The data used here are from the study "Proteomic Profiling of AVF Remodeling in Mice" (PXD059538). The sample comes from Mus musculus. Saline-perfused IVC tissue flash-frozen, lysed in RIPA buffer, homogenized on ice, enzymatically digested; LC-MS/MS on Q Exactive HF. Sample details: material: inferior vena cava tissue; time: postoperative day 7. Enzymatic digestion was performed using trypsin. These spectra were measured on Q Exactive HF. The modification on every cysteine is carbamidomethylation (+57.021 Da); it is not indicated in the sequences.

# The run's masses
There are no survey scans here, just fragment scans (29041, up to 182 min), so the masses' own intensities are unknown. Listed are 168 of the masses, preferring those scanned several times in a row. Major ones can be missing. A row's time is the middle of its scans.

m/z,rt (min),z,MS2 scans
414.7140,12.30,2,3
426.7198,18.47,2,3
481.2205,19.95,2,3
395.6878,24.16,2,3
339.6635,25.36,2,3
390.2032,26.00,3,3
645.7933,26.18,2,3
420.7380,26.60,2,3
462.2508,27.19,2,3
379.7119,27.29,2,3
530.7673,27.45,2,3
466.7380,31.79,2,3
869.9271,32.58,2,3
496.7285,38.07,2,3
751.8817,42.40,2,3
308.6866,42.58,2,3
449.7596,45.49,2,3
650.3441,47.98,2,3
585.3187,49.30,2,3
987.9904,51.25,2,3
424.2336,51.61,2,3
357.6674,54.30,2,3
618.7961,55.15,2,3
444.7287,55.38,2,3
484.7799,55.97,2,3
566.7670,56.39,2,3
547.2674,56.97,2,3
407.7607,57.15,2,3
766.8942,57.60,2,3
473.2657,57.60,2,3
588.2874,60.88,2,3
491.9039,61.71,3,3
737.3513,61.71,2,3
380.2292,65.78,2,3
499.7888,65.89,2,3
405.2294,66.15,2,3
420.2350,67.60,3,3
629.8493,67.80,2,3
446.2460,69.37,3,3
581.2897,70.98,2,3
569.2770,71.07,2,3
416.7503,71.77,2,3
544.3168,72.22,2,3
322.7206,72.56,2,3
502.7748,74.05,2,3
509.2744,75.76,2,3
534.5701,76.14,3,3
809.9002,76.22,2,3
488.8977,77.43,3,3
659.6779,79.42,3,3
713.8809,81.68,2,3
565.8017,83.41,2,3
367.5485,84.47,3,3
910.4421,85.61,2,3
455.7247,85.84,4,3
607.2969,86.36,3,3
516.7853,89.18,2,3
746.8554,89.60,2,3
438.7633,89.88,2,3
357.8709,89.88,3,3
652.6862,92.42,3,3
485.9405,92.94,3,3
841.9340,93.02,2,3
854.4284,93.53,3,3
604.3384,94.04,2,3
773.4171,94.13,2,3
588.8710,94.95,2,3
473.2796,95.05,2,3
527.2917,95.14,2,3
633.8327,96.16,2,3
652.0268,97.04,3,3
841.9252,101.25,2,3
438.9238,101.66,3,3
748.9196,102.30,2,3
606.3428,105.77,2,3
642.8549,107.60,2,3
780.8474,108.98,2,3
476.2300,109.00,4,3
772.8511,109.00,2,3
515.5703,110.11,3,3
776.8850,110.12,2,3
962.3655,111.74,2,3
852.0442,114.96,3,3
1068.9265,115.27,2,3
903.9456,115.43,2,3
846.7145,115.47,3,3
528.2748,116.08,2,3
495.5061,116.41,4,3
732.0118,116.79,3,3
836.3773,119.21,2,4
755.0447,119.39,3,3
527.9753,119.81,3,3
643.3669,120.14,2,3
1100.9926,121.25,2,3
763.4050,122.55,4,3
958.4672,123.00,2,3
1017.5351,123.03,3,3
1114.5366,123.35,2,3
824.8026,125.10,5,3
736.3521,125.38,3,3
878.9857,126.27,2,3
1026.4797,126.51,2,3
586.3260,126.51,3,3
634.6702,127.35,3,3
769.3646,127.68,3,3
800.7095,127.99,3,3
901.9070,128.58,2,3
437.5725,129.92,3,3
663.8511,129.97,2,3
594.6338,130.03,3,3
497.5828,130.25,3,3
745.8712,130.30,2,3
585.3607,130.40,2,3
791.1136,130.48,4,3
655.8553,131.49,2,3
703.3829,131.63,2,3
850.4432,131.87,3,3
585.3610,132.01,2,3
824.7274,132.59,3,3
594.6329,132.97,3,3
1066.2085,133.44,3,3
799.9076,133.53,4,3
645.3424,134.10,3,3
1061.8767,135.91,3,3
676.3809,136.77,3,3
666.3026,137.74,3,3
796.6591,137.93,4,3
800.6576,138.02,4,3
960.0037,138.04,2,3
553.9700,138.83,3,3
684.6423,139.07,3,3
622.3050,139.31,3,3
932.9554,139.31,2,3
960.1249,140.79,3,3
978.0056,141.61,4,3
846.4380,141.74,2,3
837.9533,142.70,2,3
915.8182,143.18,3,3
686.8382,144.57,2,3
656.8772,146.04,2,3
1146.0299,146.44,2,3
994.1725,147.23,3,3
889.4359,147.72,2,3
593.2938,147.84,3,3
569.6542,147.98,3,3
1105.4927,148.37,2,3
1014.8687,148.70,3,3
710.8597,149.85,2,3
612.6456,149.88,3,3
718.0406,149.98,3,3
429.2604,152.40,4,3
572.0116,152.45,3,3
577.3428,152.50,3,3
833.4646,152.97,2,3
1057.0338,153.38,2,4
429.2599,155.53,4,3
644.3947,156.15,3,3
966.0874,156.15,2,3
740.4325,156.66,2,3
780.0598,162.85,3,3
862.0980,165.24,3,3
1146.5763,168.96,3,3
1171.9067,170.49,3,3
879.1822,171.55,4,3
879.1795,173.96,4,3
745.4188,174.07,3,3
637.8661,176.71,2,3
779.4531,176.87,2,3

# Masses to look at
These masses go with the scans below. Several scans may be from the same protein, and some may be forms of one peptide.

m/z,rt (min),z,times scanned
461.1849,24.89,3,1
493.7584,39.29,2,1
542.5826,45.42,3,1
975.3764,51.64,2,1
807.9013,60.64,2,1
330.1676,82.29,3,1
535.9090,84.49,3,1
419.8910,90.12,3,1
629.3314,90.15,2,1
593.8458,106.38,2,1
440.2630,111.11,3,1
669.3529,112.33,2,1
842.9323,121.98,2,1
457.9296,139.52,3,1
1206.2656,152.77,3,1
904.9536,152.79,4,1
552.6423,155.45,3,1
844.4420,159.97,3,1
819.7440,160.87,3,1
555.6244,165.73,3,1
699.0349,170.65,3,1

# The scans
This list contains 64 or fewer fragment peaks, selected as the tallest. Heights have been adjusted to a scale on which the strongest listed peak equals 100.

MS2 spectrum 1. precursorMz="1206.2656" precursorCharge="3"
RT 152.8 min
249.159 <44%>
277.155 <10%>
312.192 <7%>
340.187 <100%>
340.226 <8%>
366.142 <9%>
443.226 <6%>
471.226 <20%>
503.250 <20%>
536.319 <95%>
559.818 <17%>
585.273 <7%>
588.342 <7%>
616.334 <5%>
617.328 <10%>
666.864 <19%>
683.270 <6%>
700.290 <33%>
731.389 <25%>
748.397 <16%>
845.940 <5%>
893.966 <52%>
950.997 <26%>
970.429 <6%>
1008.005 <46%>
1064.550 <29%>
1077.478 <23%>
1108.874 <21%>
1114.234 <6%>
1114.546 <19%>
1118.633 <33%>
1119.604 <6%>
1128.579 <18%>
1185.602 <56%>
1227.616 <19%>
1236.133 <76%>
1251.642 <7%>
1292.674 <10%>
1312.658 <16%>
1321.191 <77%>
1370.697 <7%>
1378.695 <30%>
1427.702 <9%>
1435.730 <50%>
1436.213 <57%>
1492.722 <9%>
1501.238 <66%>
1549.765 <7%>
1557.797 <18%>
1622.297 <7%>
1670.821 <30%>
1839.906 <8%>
Fragment ions: 536.319 [y4], 748.397 [y6 +PD], 1118.633 [y9 +ITR], 559.818 [y9++], 617.328 [y10++ +D], 666.864 [y11++ +V], 731.389 [y12++ +E], 893.966 [y15++ +PEV], 950.997 [y16++ +N], 1008.005 [y17++ +N], 1064.550 [y18++ +I], 1128.579 [y19++ +Q], 1185.602 [y20++ +N], 1236.133 [y21++ +T], 1292.674 [y22++ +L], 1321.191 [y23++ +G], 1378.695 [y24++ +D], 1435.730 [y25++ +N], 1501.238 [y26++ +M], 1557.797 [y27++ +I], 1622.297 [y28++ +E], 1670.821 [y29++ +P], 277.155 [b2 +YL], 503.250 [b4 +PE], 616.334 [b5 +I], 1227.616 [y21-NH3++], 1312.658 [y23-NH3++], 1492.722 [y26-NH3++], 249.159 [a2], 588.342 [a5], 340.187 [int LPE], 471.226 [int PEIM], 585.273 [int PEIMN]
Suggested sequence: YLPEIMNDGLTNQINNPEVEVDITRPDTFIR
Reliability: 99%
Not ruled out: -
Source protein: Glypican-6 (Gpc6, Q9R087)

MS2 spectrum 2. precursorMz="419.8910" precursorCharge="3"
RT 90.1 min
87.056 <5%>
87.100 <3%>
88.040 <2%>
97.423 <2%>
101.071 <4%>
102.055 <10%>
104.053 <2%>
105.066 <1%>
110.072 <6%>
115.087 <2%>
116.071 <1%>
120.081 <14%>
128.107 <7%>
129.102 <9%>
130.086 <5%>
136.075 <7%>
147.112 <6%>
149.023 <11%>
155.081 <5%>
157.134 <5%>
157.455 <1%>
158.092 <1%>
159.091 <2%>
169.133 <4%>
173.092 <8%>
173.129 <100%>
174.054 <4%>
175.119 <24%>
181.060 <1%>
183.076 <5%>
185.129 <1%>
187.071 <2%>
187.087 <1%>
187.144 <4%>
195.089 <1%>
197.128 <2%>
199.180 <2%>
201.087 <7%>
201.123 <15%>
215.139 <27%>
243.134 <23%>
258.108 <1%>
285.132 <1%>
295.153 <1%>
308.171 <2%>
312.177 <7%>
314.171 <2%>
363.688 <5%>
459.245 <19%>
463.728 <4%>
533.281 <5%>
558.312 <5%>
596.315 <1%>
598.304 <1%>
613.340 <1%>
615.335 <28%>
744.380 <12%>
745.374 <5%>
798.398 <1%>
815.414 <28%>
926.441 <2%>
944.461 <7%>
Fragment ions: 175.119 [y1 +R], 312.177 [y2 +H], 459.245 [y3 +F], 558.312 [y4 +V], 615.335 [y5 +G], 308.171 [y5++], 744.380 [y6 +E], 815.414 [y7 +A], 944.461 [y8 +E], 201.123 [b2 +SI], 158.092 [y1-NH3], 295.153 [y2-NH3], 598.304 [y5-NH3], 363.688 [y6-H2O++], 926.441 [y8-H2O], 463.728 [y8-H2O++], 173.129 [a2], 173.092 [int EA-CO], 183.076 [int EA-H2O], 187.071 [int EG], 201.087 [int EA], 215.139 [int LE-CO], 243.134 [int LE], 258.108 [int AEG], 285.132 [int FH], 314.171 [int LEA], 102.055 [imm(E)], 110.072 [imm(H)], 120.081 [imm(F)]
Suggested sequence: SILEAEGVFHR
Reliability: 99%
Not ruled out: -
Source protein: CD109 antigen (Cd109, Q8R422)

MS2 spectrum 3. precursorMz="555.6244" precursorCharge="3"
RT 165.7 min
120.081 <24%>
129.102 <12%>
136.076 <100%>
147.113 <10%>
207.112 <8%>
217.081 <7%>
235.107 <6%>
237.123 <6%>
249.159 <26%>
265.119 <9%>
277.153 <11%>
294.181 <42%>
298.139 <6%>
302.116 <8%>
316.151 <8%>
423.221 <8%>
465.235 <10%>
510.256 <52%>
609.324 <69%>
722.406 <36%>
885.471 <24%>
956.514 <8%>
Fragment ions: 147.113 [y1 +K], 294.181 [y2 +F], 423.221 [y3 +E], 510.256 [y4 +S], 609.324 [y5 +V], 722.406 [y6 +I], 885.471 [y7 +Y], 956.514 [y8 +A], 129.102 [y1-H2O], 277.153 [y2-NH3], 302.116 [b3-H2O], 207.112 [int AY-CO], 217.081 [int SE], 235.107 [int AY], 237.123 [int TY-CO], 265.119 [int TY], 298.139 [int VSE-H2O], 316.151 [int VSE], 465.235 [int STYL], 120.081 [imm(F)], 136.076 [imm(Y)]
Suggested sequence: MSTYLLAYIVSEFK
Reliability: 99%
Not ruled out: -
Source protein: Aminopeptidase N (Anpep, P97449)

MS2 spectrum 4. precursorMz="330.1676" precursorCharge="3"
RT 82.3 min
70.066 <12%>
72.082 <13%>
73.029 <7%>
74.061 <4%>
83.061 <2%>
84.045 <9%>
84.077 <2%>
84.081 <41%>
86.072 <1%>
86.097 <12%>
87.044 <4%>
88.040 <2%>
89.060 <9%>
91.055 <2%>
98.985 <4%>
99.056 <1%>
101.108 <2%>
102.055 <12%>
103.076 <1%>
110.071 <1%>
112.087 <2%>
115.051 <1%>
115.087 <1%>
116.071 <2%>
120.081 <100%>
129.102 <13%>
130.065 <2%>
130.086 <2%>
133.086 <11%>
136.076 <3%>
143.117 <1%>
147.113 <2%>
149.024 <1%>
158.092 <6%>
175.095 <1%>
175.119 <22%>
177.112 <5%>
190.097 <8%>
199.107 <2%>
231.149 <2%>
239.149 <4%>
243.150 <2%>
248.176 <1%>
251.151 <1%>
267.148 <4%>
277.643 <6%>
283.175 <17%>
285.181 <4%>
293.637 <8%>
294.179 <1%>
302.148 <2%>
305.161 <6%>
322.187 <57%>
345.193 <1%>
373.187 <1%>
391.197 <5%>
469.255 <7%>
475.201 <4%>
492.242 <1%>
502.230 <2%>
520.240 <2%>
Fragment ions: 175.119 [y1 +R], 322.187 [y2 +F], 469.255 [y3 +F], 391.197 [b3 +KFD], 520.240 [b4 +E], 158.092 [y1-NH3], 305.161 [y2-NH3], 373.187 [b3-H2O], 502.230 [b4-H2O], 101.108 [a1], 248.176 [a2], 492.242 [a4], 84.045 [imm(E-H2O)], 84.081 [imm(K-NH3)], 88.040 [imm(D)], 102.055 [imm(E)], 112.087 [imm(R-NH3)], 120.081 [imm(F)]
Suggested sequence: KFDEFFR
Reliability: 95%
Not ruled out: -
Source protein: Glypican-6 (Gpc6, Q9R087)

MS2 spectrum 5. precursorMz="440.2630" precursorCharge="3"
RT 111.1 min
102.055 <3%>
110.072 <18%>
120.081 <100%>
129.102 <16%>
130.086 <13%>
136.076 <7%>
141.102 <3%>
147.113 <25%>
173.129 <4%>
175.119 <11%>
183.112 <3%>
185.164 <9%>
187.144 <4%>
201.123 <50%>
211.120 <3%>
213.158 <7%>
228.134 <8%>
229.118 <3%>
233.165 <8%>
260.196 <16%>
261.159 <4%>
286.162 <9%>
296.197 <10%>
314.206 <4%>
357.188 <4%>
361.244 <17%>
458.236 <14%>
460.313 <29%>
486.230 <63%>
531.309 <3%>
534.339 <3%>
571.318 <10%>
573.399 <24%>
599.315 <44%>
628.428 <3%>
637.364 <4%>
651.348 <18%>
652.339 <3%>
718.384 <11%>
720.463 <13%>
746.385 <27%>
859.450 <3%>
Fragment ions: 147.113 [y1 +K], 260.196 [y2 +L], 361.244 [y3 +T], 460.313 [y4 +V], 573.399 [y5 +L], 720.463 [y6 +F], 357.188 [b3 +ARE], 486.230 [b4 +E], 599.315 [b5 +I], 746.385 [b6 +F], 129.102 [y1-H2O], 130.086 [y1-NH3], 211.120 [b2-NH3], 458.236 [a4], 571.318 [a5], 718.384 [a6], 173.129 [int VT-CO], 183.112 [int VT-H2O], 185.164 [int LV-CO], 201.123 [int VT], 213.158 [int LV], 233.165 [int IF-CO], 261.159 [int IF], 296.197 [int LVT-H2O], 314.206 [int LVT], 102.055 [imm(E)], 120.081 [imm(F)]
Suggested sequence: AREEIFLVTLK
Reliability: 99%
Not ruled out: -
Source protein: Zinc-alpha-2-glycoprotein (Azgp1, Q64726)

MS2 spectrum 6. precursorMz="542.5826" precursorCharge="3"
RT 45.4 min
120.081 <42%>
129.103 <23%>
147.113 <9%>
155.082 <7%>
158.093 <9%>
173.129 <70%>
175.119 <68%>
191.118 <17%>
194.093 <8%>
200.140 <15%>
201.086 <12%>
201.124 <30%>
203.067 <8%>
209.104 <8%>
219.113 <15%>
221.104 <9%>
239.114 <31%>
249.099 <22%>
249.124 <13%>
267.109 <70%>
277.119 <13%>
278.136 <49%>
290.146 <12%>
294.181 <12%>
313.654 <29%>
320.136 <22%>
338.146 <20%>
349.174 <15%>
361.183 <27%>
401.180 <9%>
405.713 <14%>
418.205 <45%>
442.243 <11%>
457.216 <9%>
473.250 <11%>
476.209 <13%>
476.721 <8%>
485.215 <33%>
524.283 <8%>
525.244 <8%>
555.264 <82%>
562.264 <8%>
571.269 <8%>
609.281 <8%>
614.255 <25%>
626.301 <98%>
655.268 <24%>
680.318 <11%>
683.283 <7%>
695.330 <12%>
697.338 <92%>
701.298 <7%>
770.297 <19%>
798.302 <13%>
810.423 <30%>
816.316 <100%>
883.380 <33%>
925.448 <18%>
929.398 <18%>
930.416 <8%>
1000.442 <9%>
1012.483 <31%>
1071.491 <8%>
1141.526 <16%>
Fragment ions: 175.119 [y1 +R], 290.146 [y2 +D], 418.205 [y3 +Q], 555.264 [y4 +H], 278.136 [y4++], 626.301 [y5 +A], 313.654 [y5++], 697.338 [y6 +A], 349.174 [y6++], 810.423 [y7 +L], 405.713 [y7++], 925.448 [y8 +D], 1012.483 [y9 +S], 1141.526 [y10 +E], 571.269 [y10++], 680.318 [y12++ +AF], 267.109 [b2 +HE], 338.146 [b3 +A], 485.215 [b4 +F], 614.255 [b5 +E], 816.316 [b7 +SD], 929.398 [b8 +L], 1000.442 [b9 +A], 158.093 [y1-NH3], 401.180 [y3-NH3], 609.281 [y5-NH3], 562.264 [y10-H2O++], 249.099 [b2-H2O], 320.136 [b3-H2O], 683.283 [b6-H2O], 798.302 [b7-H2O], 239.114 [a2], 191.118 [int AF-CO], 201.086 [int EA], 203.067 [int SD], 209.104 [int AH], 219.113 [int AF], 249.124 [int FE-CO], 277.119 [int FE], 120.081 [imm(F)]
Suggested sequence: HEAFESDLAAHQDR
Reliability: 99%
Not ruled out: -
Source protein: Alpha-actinin-4 (Actn4, P57780) (or a close relative)

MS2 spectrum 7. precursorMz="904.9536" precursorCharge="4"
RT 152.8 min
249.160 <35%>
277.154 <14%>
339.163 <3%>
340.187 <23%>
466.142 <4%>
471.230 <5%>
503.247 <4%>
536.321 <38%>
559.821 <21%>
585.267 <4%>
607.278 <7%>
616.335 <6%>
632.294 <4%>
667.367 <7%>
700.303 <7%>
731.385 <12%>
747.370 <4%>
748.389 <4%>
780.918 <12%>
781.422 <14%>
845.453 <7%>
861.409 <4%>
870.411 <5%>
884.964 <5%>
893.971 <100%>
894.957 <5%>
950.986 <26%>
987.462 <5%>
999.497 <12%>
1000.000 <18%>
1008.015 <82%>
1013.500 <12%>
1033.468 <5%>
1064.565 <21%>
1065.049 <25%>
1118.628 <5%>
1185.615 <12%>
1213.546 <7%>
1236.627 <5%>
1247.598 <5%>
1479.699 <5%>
The same neutral mass as scan 1, in a different charge state and at about the same time. Recurring here: scan 1's y9, y9++, y12++, y15++, y16++, y17++, y18++ and y20++.
Fragment ions: 536.321 [y4], 748.389 [y6 +PD], 1118.628 [y9 +ITR], 559.821 [y9++], 731.385 [y12++ +EVD], 780.918 [y13++ +V], 845.453 [y14++ +E], 893.971 [y15++ +P], 950.986 [y16++ +N], 1008.015 [y17++ +N], 1064.565 [y18++ +I], 1185.615 [y20++ +NQ], 277.154 [b2 +YL], 503.247 [b4 +PE], 616.335 [b5 +I], 747.370 [b6 +M], 861.409 [b7 +N], 1033.468 [b9 +DG], 1247.598 [b11 +LT], 884.964 [y15-H2O++], 999.497 [y17-NH3++], 249.160 [a2], 340.187 [int LPE], 471.230 [int PEIM], 585.267 [int PEIMN], 781.422 [y13++ isotope], 1000.000 [y17-NH3++ isotope]
Suggested sequence: YLPEIMNDGLTNQINNPEVEVDITRPDTFIR
Reliability: 99%
Not ruled out: -
Source protein: Glypican-6 (Gpc6, Q9R087)

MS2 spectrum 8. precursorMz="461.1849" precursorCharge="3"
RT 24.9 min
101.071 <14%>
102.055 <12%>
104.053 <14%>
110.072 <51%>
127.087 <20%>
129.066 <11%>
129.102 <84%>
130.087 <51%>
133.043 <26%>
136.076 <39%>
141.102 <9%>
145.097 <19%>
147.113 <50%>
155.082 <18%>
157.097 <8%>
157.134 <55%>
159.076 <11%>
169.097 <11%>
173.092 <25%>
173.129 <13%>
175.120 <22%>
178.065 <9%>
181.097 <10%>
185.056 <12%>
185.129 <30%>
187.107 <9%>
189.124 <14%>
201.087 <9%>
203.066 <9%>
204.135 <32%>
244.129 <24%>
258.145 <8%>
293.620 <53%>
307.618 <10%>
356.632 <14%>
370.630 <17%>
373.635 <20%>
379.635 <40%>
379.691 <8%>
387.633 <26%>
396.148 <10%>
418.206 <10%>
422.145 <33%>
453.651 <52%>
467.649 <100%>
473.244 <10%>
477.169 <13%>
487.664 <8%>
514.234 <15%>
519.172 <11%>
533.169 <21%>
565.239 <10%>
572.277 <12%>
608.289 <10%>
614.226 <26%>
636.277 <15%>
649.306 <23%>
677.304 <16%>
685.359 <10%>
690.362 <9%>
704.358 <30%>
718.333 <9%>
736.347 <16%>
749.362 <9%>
Fragment ions: 147.113 [y1 +K], 204.135 [y2 +G], 608.289 [y5 +CML], 477.169 [b3 +RCC], 614.226 [b4 +H], 307.618 [b4++], 387.633 [b5++ +C], 467.649 [b6++ +C], 533.169 [b7++ +M], 129.102 [y1-H2O], 130.087 [y1-NH3], 187.107 [y2-NH3], 104.053 [imm(M)], 110.072 [imm(H)], 133.043 [imm(C(cam))]
Suggested sequence: RCCHCCMLGK
Reliability: 99%
Not ruled out: -
Source protein: Fibulin-1 (Fbln1, Q08879)

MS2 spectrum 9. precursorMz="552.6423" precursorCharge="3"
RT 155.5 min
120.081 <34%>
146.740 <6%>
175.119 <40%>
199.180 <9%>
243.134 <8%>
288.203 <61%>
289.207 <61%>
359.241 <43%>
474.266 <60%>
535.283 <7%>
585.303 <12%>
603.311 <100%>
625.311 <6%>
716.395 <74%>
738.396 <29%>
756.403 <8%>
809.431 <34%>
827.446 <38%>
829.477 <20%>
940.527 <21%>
Fragment ions: 175.119 [y1 +R], 288.203 [y2 +L], 359.241 [y3 +A], 474.266 [y4 +D], 603.311 [y5 +E], 716.395 [y6 +L], 829.477 [y7 +L], 756.403 [b7], 827.446 [b8 +A], 940.527 [b9 +L], 585.303 [y5-H2O], 738.396 [b7-H2O], 809.431 [b8-H2O], 199.180 [a2], 243.134 [int LE], 120.081 [imm(F)]
Suggested sequence: LLHGSFTALLEDALR
Reliability: 99%
Not ruled out: -
Source protein: Multimerin-2 (Mmrn2, A6H6E2)

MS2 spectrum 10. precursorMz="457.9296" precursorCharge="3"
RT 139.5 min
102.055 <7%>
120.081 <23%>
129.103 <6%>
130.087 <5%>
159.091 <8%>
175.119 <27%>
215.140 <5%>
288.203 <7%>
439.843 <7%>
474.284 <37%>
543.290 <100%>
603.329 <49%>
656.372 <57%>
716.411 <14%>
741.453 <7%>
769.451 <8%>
Fragment ions: 175.119 [y1 +R], 288.203 [y2 +I], 474.284 [y3 +W], 603.329 [y4 +E], 716.411 [y5 +L], 543.290 [b5], 656.372 [b6 +L], 769.451 [b7 +L], 102.055 [imm(E)], 159.091 [imm(W)]
Suggested sequence: RLASDLLEWIR
Reliability: 99%
Not ruled out: -
Source protein: Alpha-actinin-4 (Actn4, P57780)

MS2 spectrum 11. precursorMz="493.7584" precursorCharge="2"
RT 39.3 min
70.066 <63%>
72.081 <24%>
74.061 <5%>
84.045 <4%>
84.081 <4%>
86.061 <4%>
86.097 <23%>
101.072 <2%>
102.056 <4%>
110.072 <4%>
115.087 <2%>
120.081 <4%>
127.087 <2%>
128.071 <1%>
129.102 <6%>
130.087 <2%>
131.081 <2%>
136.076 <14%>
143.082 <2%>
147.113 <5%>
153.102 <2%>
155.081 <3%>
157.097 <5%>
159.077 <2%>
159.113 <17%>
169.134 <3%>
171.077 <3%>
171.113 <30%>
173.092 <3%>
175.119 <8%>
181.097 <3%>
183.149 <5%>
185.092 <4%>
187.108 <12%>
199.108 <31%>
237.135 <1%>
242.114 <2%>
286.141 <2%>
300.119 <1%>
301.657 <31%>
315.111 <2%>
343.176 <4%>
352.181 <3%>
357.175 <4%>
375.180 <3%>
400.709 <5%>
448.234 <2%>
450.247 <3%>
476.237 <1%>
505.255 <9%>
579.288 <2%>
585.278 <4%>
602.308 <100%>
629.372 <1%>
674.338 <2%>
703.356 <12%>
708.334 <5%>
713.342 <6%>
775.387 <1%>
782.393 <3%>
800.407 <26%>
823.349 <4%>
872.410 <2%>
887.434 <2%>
Fragment ions: 175.119 [y1 +R], 448.234 [y3 +CI], 505.255 [y4 +G], 602.308 [y5 +P], 301.657 [y5++], 703.356 [y6 +T], 352.181 [y6++], 800.407 [y7 +P], 400.709 [y7++], 887.434 [y8 +S], 187.108 [b2 +VS], 585.278 [y5-NH3], 343.176 [y6-H2O++], 782.393 [y7-H2O], 159.113 [a2], 127.087 [int PG-CO], 155.081 [int PG], 157.097 [int SP-CO], 171.113 [int PT-CO], 181.097 [int PT-H2O], 185.092 [int SP], 199.108 [int PT], 286.141 [int SPT], 315.111 [int PGC], 70.066 [imm(P)], 72.081 [imm(V)], 74.061 [imm(T)], 86.097 [imm(L/I)]
Suggested sequence: VSPTPGCIR
Reliability: 99%
Not ruled out: -
Source protein: Glypican-6 (Gpc6, Q9R087)

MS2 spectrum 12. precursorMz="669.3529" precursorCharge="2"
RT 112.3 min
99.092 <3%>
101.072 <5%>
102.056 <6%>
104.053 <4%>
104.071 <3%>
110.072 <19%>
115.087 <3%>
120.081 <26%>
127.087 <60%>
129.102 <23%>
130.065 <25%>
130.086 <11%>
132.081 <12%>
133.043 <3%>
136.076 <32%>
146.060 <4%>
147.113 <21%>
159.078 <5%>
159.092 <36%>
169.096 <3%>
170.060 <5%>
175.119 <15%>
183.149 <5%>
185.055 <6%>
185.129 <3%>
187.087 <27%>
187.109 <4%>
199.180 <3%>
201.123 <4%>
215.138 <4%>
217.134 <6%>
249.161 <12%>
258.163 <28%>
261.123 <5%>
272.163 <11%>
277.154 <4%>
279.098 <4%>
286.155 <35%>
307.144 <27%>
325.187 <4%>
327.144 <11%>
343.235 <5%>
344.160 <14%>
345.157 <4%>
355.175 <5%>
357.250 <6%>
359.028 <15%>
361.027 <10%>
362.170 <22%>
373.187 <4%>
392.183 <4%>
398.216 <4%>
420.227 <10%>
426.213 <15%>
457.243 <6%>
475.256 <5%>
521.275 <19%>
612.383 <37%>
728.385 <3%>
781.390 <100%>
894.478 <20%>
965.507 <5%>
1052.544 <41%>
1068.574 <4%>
Fragment ions: 147.113 [y1 +K], 307.144 [y2 +C], 420.227 [y3 +I], 521.275 [y4 +T], 781.390 [y6 +PY], 894.478 [y7 +L], 965.507 [y8 +A], 1052.544 [y9 +S], 286.155 [b2 +VW], 373.187 [b3 +S], 129.102 [y1-H2O], 130.086 [y1-NH3], 355.175 [b3-H2O], 426.213 [b4-H2O], 258.163 [a2], 159.078 [int SA], 185.129 [int AL], 215.138 [int TI], 261.123 [int PY], 272.163 [int SAL], 327.144 [int WSA-H2O], 344.160 [int PYT-H2O], 345.157 [int WSA], 362.170 [int PYT], 475.256 [int LPYT], 133.043 [imm(C(cam))], 136.076 [imm(Y)], 159.092 [imm(W)]
Suggested sequence: VWSALPYTICK
Reliability: 99%
Not ruled out: -
Source protein: Glypican-6 (Gpc6, Q9R087)

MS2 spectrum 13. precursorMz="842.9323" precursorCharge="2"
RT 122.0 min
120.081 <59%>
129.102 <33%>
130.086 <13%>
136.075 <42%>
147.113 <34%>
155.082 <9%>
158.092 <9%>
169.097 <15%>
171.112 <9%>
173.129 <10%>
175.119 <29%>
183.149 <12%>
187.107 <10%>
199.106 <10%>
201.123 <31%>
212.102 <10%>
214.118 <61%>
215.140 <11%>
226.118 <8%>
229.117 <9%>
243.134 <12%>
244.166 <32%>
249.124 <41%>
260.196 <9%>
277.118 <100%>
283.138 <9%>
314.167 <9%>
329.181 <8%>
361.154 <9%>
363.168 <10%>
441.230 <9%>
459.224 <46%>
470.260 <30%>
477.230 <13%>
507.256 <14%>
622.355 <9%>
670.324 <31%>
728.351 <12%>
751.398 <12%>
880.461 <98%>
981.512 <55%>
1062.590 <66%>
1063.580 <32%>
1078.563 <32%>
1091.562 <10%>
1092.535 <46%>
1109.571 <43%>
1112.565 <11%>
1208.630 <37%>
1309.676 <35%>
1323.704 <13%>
Fragment ions: 147.113 [y1 +K], 260.196 [y2 +L], 507.256 [y4 +CS], 670.324 [y5 +Y], 880.461 [y7 +PL], 981.512 [y8 +T], 1109.571 [y9 +Q], 1208.630 [y10 +V], 1309.676 [y11 +T], 277.118 [b2 +FE], 477.230 [b4 +VT], 129.102 [y1-H2O], 130.086 [y1-NH3], 1091.562 [y9-H2O], 1092.535 [y9-NH3], 459.224 [b4-H2O], 249.124 [a2], 171.112 [int TP-CO], 173.129 [int VT-CO], 199.106 [int TP], 201.123 [int VT], 229.117 [int EV], 329.181 [int TVQ], 361.154 [int CSL], 120.081 [imm(F)], 136.075 [imm(Y)]
Suggested sequence: FEVTVQTPLYCSLK
Reliability: 99%
Not ruled out: -
Source protein: CD109 antigen (Cd109, Q8R422)

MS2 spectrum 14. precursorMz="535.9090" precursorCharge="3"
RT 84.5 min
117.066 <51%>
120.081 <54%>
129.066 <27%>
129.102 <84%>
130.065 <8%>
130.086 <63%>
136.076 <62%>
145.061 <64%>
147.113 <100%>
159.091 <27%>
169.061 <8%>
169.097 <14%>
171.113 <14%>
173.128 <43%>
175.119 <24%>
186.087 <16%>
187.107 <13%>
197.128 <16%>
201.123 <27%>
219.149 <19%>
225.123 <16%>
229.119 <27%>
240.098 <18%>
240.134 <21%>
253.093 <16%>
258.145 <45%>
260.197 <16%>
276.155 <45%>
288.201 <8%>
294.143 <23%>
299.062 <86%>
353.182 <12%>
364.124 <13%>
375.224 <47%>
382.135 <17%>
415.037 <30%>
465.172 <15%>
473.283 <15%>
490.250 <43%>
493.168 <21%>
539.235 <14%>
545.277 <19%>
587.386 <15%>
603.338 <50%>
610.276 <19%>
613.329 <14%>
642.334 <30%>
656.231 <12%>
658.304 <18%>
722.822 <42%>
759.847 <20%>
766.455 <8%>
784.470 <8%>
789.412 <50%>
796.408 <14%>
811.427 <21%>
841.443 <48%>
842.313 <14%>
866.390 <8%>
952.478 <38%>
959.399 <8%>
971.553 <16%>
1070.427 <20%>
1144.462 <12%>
Fragment ions: 147.113 [y1 +K], 276.155 [y2 +E], 375.224 [y3 +V], 490.250 [y4 +D], 603.338 [y5 +L], 789.412 [y6 +W], 952.478 [y7 +Y], 545.277 [y8++ +H], 759.847 [y12++], 145.061 [b2 +SG], 129.102 [y1-H2O], 130.086 [y1-NH3], 258.145 [y2-H2O], 658.304 [y10-H2O++], 722.822 [y11-NH3++], 117.066 [a2], 186.087 [int GQ], 201.123 [int LD-CO], 229.119 [int LD], 253.093 [int DH], 364.124 [int EDH-H2O], 382.135 [int EDH], 136.076 [imm(Y)], 159.091 [imm(W)]
Suggested sequence: SGQEDHYWLDVEK
Reliability: 99%
Not ruled out: -
Source protein: Aminopeptidase N (Anpep, P97449)

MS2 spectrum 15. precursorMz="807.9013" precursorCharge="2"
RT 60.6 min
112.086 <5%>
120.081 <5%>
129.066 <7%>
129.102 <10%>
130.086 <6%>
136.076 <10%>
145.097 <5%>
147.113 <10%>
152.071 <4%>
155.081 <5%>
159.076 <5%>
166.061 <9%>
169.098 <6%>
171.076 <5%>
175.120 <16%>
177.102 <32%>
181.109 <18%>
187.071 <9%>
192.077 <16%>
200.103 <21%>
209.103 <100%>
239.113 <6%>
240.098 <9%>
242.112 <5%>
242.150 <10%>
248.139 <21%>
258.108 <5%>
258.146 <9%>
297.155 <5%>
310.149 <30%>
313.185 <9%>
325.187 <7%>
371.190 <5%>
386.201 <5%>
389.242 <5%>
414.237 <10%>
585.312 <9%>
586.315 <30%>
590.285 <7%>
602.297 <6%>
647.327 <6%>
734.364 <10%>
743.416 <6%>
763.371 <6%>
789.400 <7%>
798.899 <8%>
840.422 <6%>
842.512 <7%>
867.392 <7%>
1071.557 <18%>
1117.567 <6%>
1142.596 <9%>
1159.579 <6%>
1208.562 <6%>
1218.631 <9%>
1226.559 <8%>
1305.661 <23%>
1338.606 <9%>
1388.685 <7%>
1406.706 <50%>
Fragment ions: 147.113 [y1 +K], 389.242 [y3 +LE], 647.327 [y5 +EE], 1117.567 [y9], 1218.631 [y10 +T], 1305.661 [y11 +S], 1406.706 [y12 +T], 209.103 [b2 +AH], 310.149 [b3 +T], 840.422 [b8], 1226.559 [b11 +QEE], 129.102 [y1-H2O], 130.086 [y1-NH3], 258.146 [y2-H2O], 1388.685 [y12-H2O], 763.371 [y13-H2O++], 1208.562 [b11-H2O], 181.109 [a2], 798.899 [p-H2O++], 239.113 [int HT], 240.098 [int QE-H2O], 242.150 [int QL], 258.108 [int QE]
Suggested sequence: AHTSTTQLQEELEK
Reliability: 99%
Not ruled out: -
Source protein: SEC23-interacting protein (Sec23ip, Q6NZC7)

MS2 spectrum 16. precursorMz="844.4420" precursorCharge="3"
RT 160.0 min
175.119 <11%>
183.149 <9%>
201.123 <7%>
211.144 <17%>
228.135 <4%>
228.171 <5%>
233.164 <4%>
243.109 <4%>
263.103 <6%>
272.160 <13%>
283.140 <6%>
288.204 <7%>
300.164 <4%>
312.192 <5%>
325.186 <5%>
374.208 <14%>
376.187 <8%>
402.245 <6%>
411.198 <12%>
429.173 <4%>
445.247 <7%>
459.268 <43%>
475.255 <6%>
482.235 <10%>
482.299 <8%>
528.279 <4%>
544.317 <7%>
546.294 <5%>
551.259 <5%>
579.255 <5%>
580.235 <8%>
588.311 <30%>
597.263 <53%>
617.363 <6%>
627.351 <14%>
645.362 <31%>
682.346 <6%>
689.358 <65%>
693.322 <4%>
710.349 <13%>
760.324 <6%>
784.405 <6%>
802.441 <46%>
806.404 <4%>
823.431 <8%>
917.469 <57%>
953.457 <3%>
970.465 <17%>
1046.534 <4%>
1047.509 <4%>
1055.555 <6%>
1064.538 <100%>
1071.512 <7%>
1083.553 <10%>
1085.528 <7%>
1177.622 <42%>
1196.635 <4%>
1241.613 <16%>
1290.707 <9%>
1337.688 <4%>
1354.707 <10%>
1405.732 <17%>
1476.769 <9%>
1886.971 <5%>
Fragment ions: 175.119 [y1 +R], 288.204 [y2 +L], 402.245 [y3 +N], 459.268 [y4 +G], 588.311 [y5 +E], 689.358 [y6 +T], 802.441 [y7 +I], 917.469 [y8 +D], 1064.538 [y9 +F], 1177.622 [y10 +I], 1290.707 [y11 +I], 1405.732 [y12 +D], 1476.769 [y13 +A], 1886.971 [y17], 272.160 [b3 +AVT], 482.299 [b5 +PL], 645.362 [b6 +Y], 1055.555 [b10], 1241.613 [b12 +AD], 1354.707 [b13 +I], 1046.534 [y9-H2O], 1047.509 [y9-NH3], 627.351 [b6-H2O], 617.363 [a6], 183.149 [int PL-CO], 201.123 [int VT], 211.144 [int PL], 228.135 [int NL], 243.109 [int NQ], 263.103 [int FD], 283.140 [int PAN], 312.192 [int TPL], 374.208 [int PLY], 376.187 [int IFD], 411.198 [int PANQ], 429.173 [int NQAD], 445.247 [int LYPA], 475.255 [int TPLY], 482.235 [int PANQA], 597.263 [int PANQAD]
Suggested sequence: AVTPLYPANQADIIFDITEGNLR
Reliability: 99%
Not ruled out: -
Source protein: Fibulin-1 (Fbln1, Q08879)

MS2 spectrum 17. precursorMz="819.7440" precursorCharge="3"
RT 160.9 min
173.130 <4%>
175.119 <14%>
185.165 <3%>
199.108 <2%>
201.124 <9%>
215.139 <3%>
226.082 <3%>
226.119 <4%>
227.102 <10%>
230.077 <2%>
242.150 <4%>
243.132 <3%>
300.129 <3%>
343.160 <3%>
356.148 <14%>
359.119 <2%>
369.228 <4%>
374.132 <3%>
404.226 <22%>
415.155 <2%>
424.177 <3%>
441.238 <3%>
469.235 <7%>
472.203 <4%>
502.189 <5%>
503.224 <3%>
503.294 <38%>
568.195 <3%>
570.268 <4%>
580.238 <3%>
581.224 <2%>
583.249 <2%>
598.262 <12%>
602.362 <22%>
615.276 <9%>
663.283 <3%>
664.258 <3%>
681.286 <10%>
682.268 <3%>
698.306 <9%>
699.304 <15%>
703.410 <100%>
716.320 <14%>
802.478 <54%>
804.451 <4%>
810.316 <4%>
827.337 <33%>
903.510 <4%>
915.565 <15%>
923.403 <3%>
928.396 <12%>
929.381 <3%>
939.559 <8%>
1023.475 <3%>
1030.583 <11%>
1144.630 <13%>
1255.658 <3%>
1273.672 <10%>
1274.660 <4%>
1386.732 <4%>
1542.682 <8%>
Fragment ions: 175.119 [y1 +R], 404.226 [y3 +TQ], 503.294 [y4 +V], 602.362 [y5 +V], 703.410 [y6 +T], 802.478 [y7 +V], 915.565 [y8 +L], 1030.583 [y9 +D], 1144.630 [y10 +N], 1273.672 [y11 +E], 374.132 [b4], 502.189 [b5 +Q], 615.276 [b6 +L], 716.320 [b7 +T], 1255.658 [y11-H2O], 698.306 [b7-H2O], 173.130 [int VT-CO], 199.108 [int TP], 201.124 [int VT], 215.139 [int LT], 227.102 [int PE], 230.077 [int ND], 242.150 [int QL], 243.132 [int EI], 300.129 [int GNQ], 343.160 [int NDL], 356.148 [int PEE], 359.119 [int END], 415.155 [int DGNQ], 441.238 [int LTPE], 472.203 [int IEND]
Suggested sequence: SDGNQLTPEEIENDLVTVVTQR
Reliability: 99%
Not ruled out: -
Source protein: CD109 antigen (Cd109, Q8R422)

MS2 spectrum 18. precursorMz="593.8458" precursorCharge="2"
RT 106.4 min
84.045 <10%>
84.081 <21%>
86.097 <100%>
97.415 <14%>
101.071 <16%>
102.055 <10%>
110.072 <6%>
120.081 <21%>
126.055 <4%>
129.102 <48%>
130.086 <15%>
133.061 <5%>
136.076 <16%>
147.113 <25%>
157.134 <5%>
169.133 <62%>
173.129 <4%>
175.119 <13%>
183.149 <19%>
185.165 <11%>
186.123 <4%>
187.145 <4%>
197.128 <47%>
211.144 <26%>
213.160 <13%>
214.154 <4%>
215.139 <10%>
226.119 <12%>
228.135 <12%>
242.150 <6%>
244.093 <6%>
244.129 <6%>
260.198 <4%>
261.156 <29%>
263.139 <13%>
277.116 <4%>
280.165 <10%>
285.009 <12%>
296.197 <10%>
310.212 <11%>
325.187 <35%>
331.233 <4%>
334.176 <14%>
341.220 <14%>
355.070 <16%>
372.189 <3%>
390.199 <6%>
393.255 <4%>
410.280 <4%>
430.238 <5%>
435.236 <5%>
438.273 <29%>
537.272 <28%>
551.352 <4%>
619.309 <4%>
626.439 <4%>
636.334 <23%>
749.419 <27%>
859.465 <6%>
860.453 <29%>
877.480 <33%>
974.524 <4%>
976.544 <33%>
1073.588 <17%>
Fragment ions: 147.113 [y1 +K], 261.156 [y2 +N], 390.199 [y3 +E], 537.272 [y4 +F], 636.334 [y5 +V], 749.419 [y6 +L], 877.480 [y7 +Q], 976.544 [y8 +V], 211.144 [b2 +IP], 310.212 [b3 +V], 438.273 [b4 +Q], 551.352 [b5 +L], 129.102 [y1-H2O], 130.086 [y1-NH3], 244.129 [y2-NH3], 372.189 [y3-H2O], 619.309 [y5-NH3], 859.465 [y7-H2O], 860.453 [y7-NH3], 430.238 [y7-H2O++], 183.149 [a2], 169.133 [int PV-CO], 185.165 [int LV-CO], 197.128 [int PV], 213.160 [int LV], 214.154 [int QL-CO], 228.135 [int VQ], 242.150 [int QL], 244.093 [int EN], 277.116 [int FE], 325.187 [int PVQ], 341.220 [int VQL], 84.045 [imm(E-H2O)], 84.081 [imm(K-NH3)], 86.097 [imm(L/I)], 101.071 [imm(Q)], 102.055 [imm(E)], 120.081 [imm(F)]
Suggested sequence: IPVQLVFENK
Reliability: 99%
Not ruled out: -
Source protein: CD109 antigen (Cd109, Q8R422)

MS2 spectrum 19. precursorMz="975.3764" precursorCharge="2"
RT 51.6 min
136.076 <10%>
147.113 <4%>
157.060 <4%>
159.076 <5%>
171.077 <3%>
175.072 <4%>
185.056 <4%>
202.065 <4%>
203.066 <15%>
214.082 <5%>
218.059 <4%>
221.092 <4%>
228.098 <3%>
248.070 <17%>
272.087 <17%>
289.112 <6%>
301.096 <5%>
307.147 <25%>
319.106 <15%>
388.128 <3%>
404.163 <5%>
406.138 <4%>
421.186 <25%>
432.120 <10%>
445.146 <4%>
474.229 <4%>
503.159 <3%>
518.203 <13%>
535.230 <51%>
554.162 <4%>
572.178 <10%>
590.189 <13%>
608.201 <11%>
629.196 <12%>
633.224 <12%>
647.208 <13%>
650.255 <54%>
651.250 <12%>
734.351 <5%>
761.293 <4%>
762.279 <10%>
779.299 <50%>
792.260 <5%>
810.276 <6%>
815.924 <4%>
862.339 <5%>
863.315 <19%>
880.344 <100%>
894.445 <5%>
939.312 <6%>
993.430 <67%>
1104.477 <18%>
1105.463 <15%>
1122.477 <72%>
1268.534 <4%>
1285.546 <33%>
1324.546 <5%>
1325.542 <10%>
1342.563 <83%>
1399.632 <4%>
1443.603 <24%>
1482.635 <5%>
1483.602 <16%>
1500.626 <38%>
Fragment ions: 147.113 [y1 +K], 307.147 [y2 +C], 421.186 [y3 +N], 535.230 [y4 +N], 650.255 [y5 +D], 779.299 [y6 +E], 880.344 [y7 +T], 993.430 [y8 +L], 1122.477 [y9 +E], 1285.546 [y10 +Y], 1342.563 [y11 +G], 1443.603 [y12 +T], 1500.626 [y13 +G], 203.066 [b2 +DS], 608.201 [b6], 404.163 [y3-NH3], 518.203 [y4-NH3], 633.224 [y5-NH3], 761.293 [y6-H2O], 762.279 [y6-NH3], 862.339 [y7-H2O], 863.315 [y7-NH3], 1104.477 [y9-H2O], 1105.463 [y9-NH3], 1324.546 [y11-H2O], 1325.542 [y11-NH3], 1482.635 [y13-H2O], 1483.602 [y13-NH3], 185.056 [b2-H2O], 272.087 [b3-H2O], 432.120 [b4-H2O], 590.189 [b6-H2O], 647.208 [b7-H2O], 810.276 [b8-H2O], 939.312 [b9-H2O], 175.072 [a2], 159.076 [int GT], 218.059 [int CG], 221.092 [int GY], 248.070 [int SC], 301.096 [int CGT-H2O], 319.106 [int CGT], 406.138 [int SCGT], 136.076 [imm(Y)]
Suggested sequence: DSSCGTGYELTEDNNCK
Reliability: 99%
Not ruled out: -
Source protein: Fibulin-1 (Fbln1, Q08879)

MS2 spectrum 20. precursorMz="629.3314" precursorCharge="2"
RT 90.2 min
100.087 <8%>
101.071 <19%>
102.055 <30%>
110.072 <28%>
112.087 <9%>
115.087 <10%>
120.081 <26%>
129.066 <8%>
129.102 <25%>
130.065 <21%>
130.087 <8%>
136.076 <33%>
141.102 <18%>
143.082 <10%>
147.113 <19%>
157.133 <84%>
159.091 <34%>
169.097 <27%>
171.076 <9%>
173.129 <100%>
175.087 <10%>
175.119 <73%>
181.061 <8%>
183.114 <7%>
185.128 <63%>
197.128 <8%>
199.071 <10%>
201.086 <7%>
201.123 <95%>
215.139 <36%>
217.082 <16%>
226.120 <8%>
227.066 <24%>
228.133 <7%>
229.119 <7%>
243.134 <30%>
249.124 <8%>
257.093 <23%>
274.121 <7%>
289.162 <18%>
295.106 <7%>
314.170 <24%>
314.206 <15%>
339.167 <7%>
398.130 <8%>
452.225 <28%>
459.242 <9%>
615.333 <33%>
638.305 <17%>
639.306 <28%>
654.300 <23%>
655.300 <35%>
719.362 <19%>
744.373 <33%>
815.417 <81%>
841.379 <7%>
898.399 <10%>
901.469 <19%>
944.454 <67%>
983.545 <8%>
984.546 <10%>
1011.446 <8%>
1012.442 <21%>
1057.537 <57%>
The same neutral mass as scan 2, in a different charge state and at about the same time. Shared peaks include scan 2's b2, y1, y3, y5, y6, y7 and y8.
Fragment ions: 175.119 [y1 +R], 459.242 [y3 +FH], 615.333 [y5 +GV], 744.373 [y6 +E], 815.417 [y7 +A], 944.454 [y8 +E], 1057.537 [y9 +L], 201.123 [b2 +SI], 314.206 [b3 +L], 183.114 [b2-H2O], 173.129 [a2], 314.170 [int LEA], 102.055 [imm(E)], 110.072 [imm(H)], 112.087 [imm(R-NH3)], 120.081 [imm(F)]
Suggested sequence: SILEAEGVFHR
Reliability: 99%
Not ruled out: -
Source protein: CD109 antigen (Cd109, Q8R422)

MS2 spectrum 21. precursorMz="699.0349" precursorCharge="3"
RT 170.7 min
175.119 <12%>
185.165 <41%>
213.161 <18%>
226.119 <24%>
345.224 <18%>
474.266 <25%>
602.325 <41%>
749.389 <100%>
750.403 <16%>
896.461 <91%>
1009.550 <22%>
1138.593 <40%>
Fragment ions: 175.119 [y1 +R], 345.224 [y3 +VA], 474.266 [y4 +E], 602.325 [y5 +Q], 749.389 [y6 +F], 896.461 [y7 +F], 1009.550 [y8 +L], 1138.593 [y9 +E], 213.161 [b2 +LV], 185.165 [a2], 226.119 [int PQ]
Suggested sequence: LVSSPQTIMELFFQEVAR
Reliability: 99%
Not ruled out: -
Source protein: Nuclear pore complex protein Nup160 (Nup160, Q9Z0W3)

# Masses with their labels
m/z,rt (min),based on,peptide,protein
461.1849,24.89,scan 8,RCCHCCMLGK,Fbln1
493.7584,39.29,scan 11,VSPTPGCIR,Gpc6
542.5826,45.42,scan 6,HEAFESDLAAHQDR,Actn4 (or a close relative)
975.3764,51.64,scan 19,DSSCGTGYELTEDNNCK,Fbln1
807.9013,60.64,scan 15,AHTSTTQLQEELEK,Sec23ip
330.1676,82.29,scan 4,KFDEFFR,Gpc6
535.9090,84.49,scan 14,SGQEDHYWLDVEK,Anpep
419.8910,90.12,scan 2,SILEAEGVFHR,Cd109
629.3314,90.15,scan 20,SILEAEGVFHR,Cd109
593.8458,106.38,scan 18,IPVQLVFENK,Cd109
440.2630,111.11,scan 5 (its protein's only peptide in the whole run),AREEIFLVTLK,Azgp1 (rests on one peptide)
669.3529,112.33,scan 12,VWSALPYTICK,Gpc6
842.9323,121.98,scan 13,FEVTVQTPLYCSLK,Cd109
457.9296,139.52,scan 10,RLASDLLEWIR,Actn4
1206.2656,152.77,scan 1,YLPEIMNDGLTNQINNPEVEVDITRPDTFIR,Gpc6
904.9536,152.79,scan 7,YLPEIMNDGLTNQINNPEVEVDITRPDTFIR,Gpc6
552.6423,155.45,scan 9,LLHGSFTALLEDALR,Mmrn2
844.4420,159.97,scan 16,AVTPLYPANQADIIFDITEGNLR,Fbln1
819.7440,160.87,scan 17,SDGNQLTPEEIENDLVTVVTQR,Cd109
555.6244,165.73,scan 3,MSTYLLAYIVSEFK,Anpep
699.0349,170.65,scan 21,LVSSPQTIMELFFQEVAR,Nup160

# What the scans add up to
- Scans 1, 4, 7, 11 and 12: 4 peptides of Glypican-6 (Gpc6, Q9R087). These scans cover residues 104-110, 238-246, 398-408 and 431-461 of its 555 residues.
- Scans 2, 13, 17, 18 and 20: 4 peptides of CD109 antigen (Cd109, Q8R422). These scans cover residues 71-81, 228-241, 380-401 and 551-560 of its 1442 residues.
- Scans 3 and 14: 2 peptides of Aminopeptidase N (Anpep, P97449). These scans cover residues 274-287 and 593-605 of its 966 residues.
- Scans 6 and 10: 2 peptides of Alpha-actinin-4 (Actn4, P57780). These scans cover residues 301-311 and 457-470 of its 912 residues. 1 of the peptides could also come from a close relative.
- Scans 8, 16 and 19: 3 peptides of Fibulin-1 (Fbln1, Q08879). These scans cover residues 108-117, 247-263 and 622-644 of its 705 residues.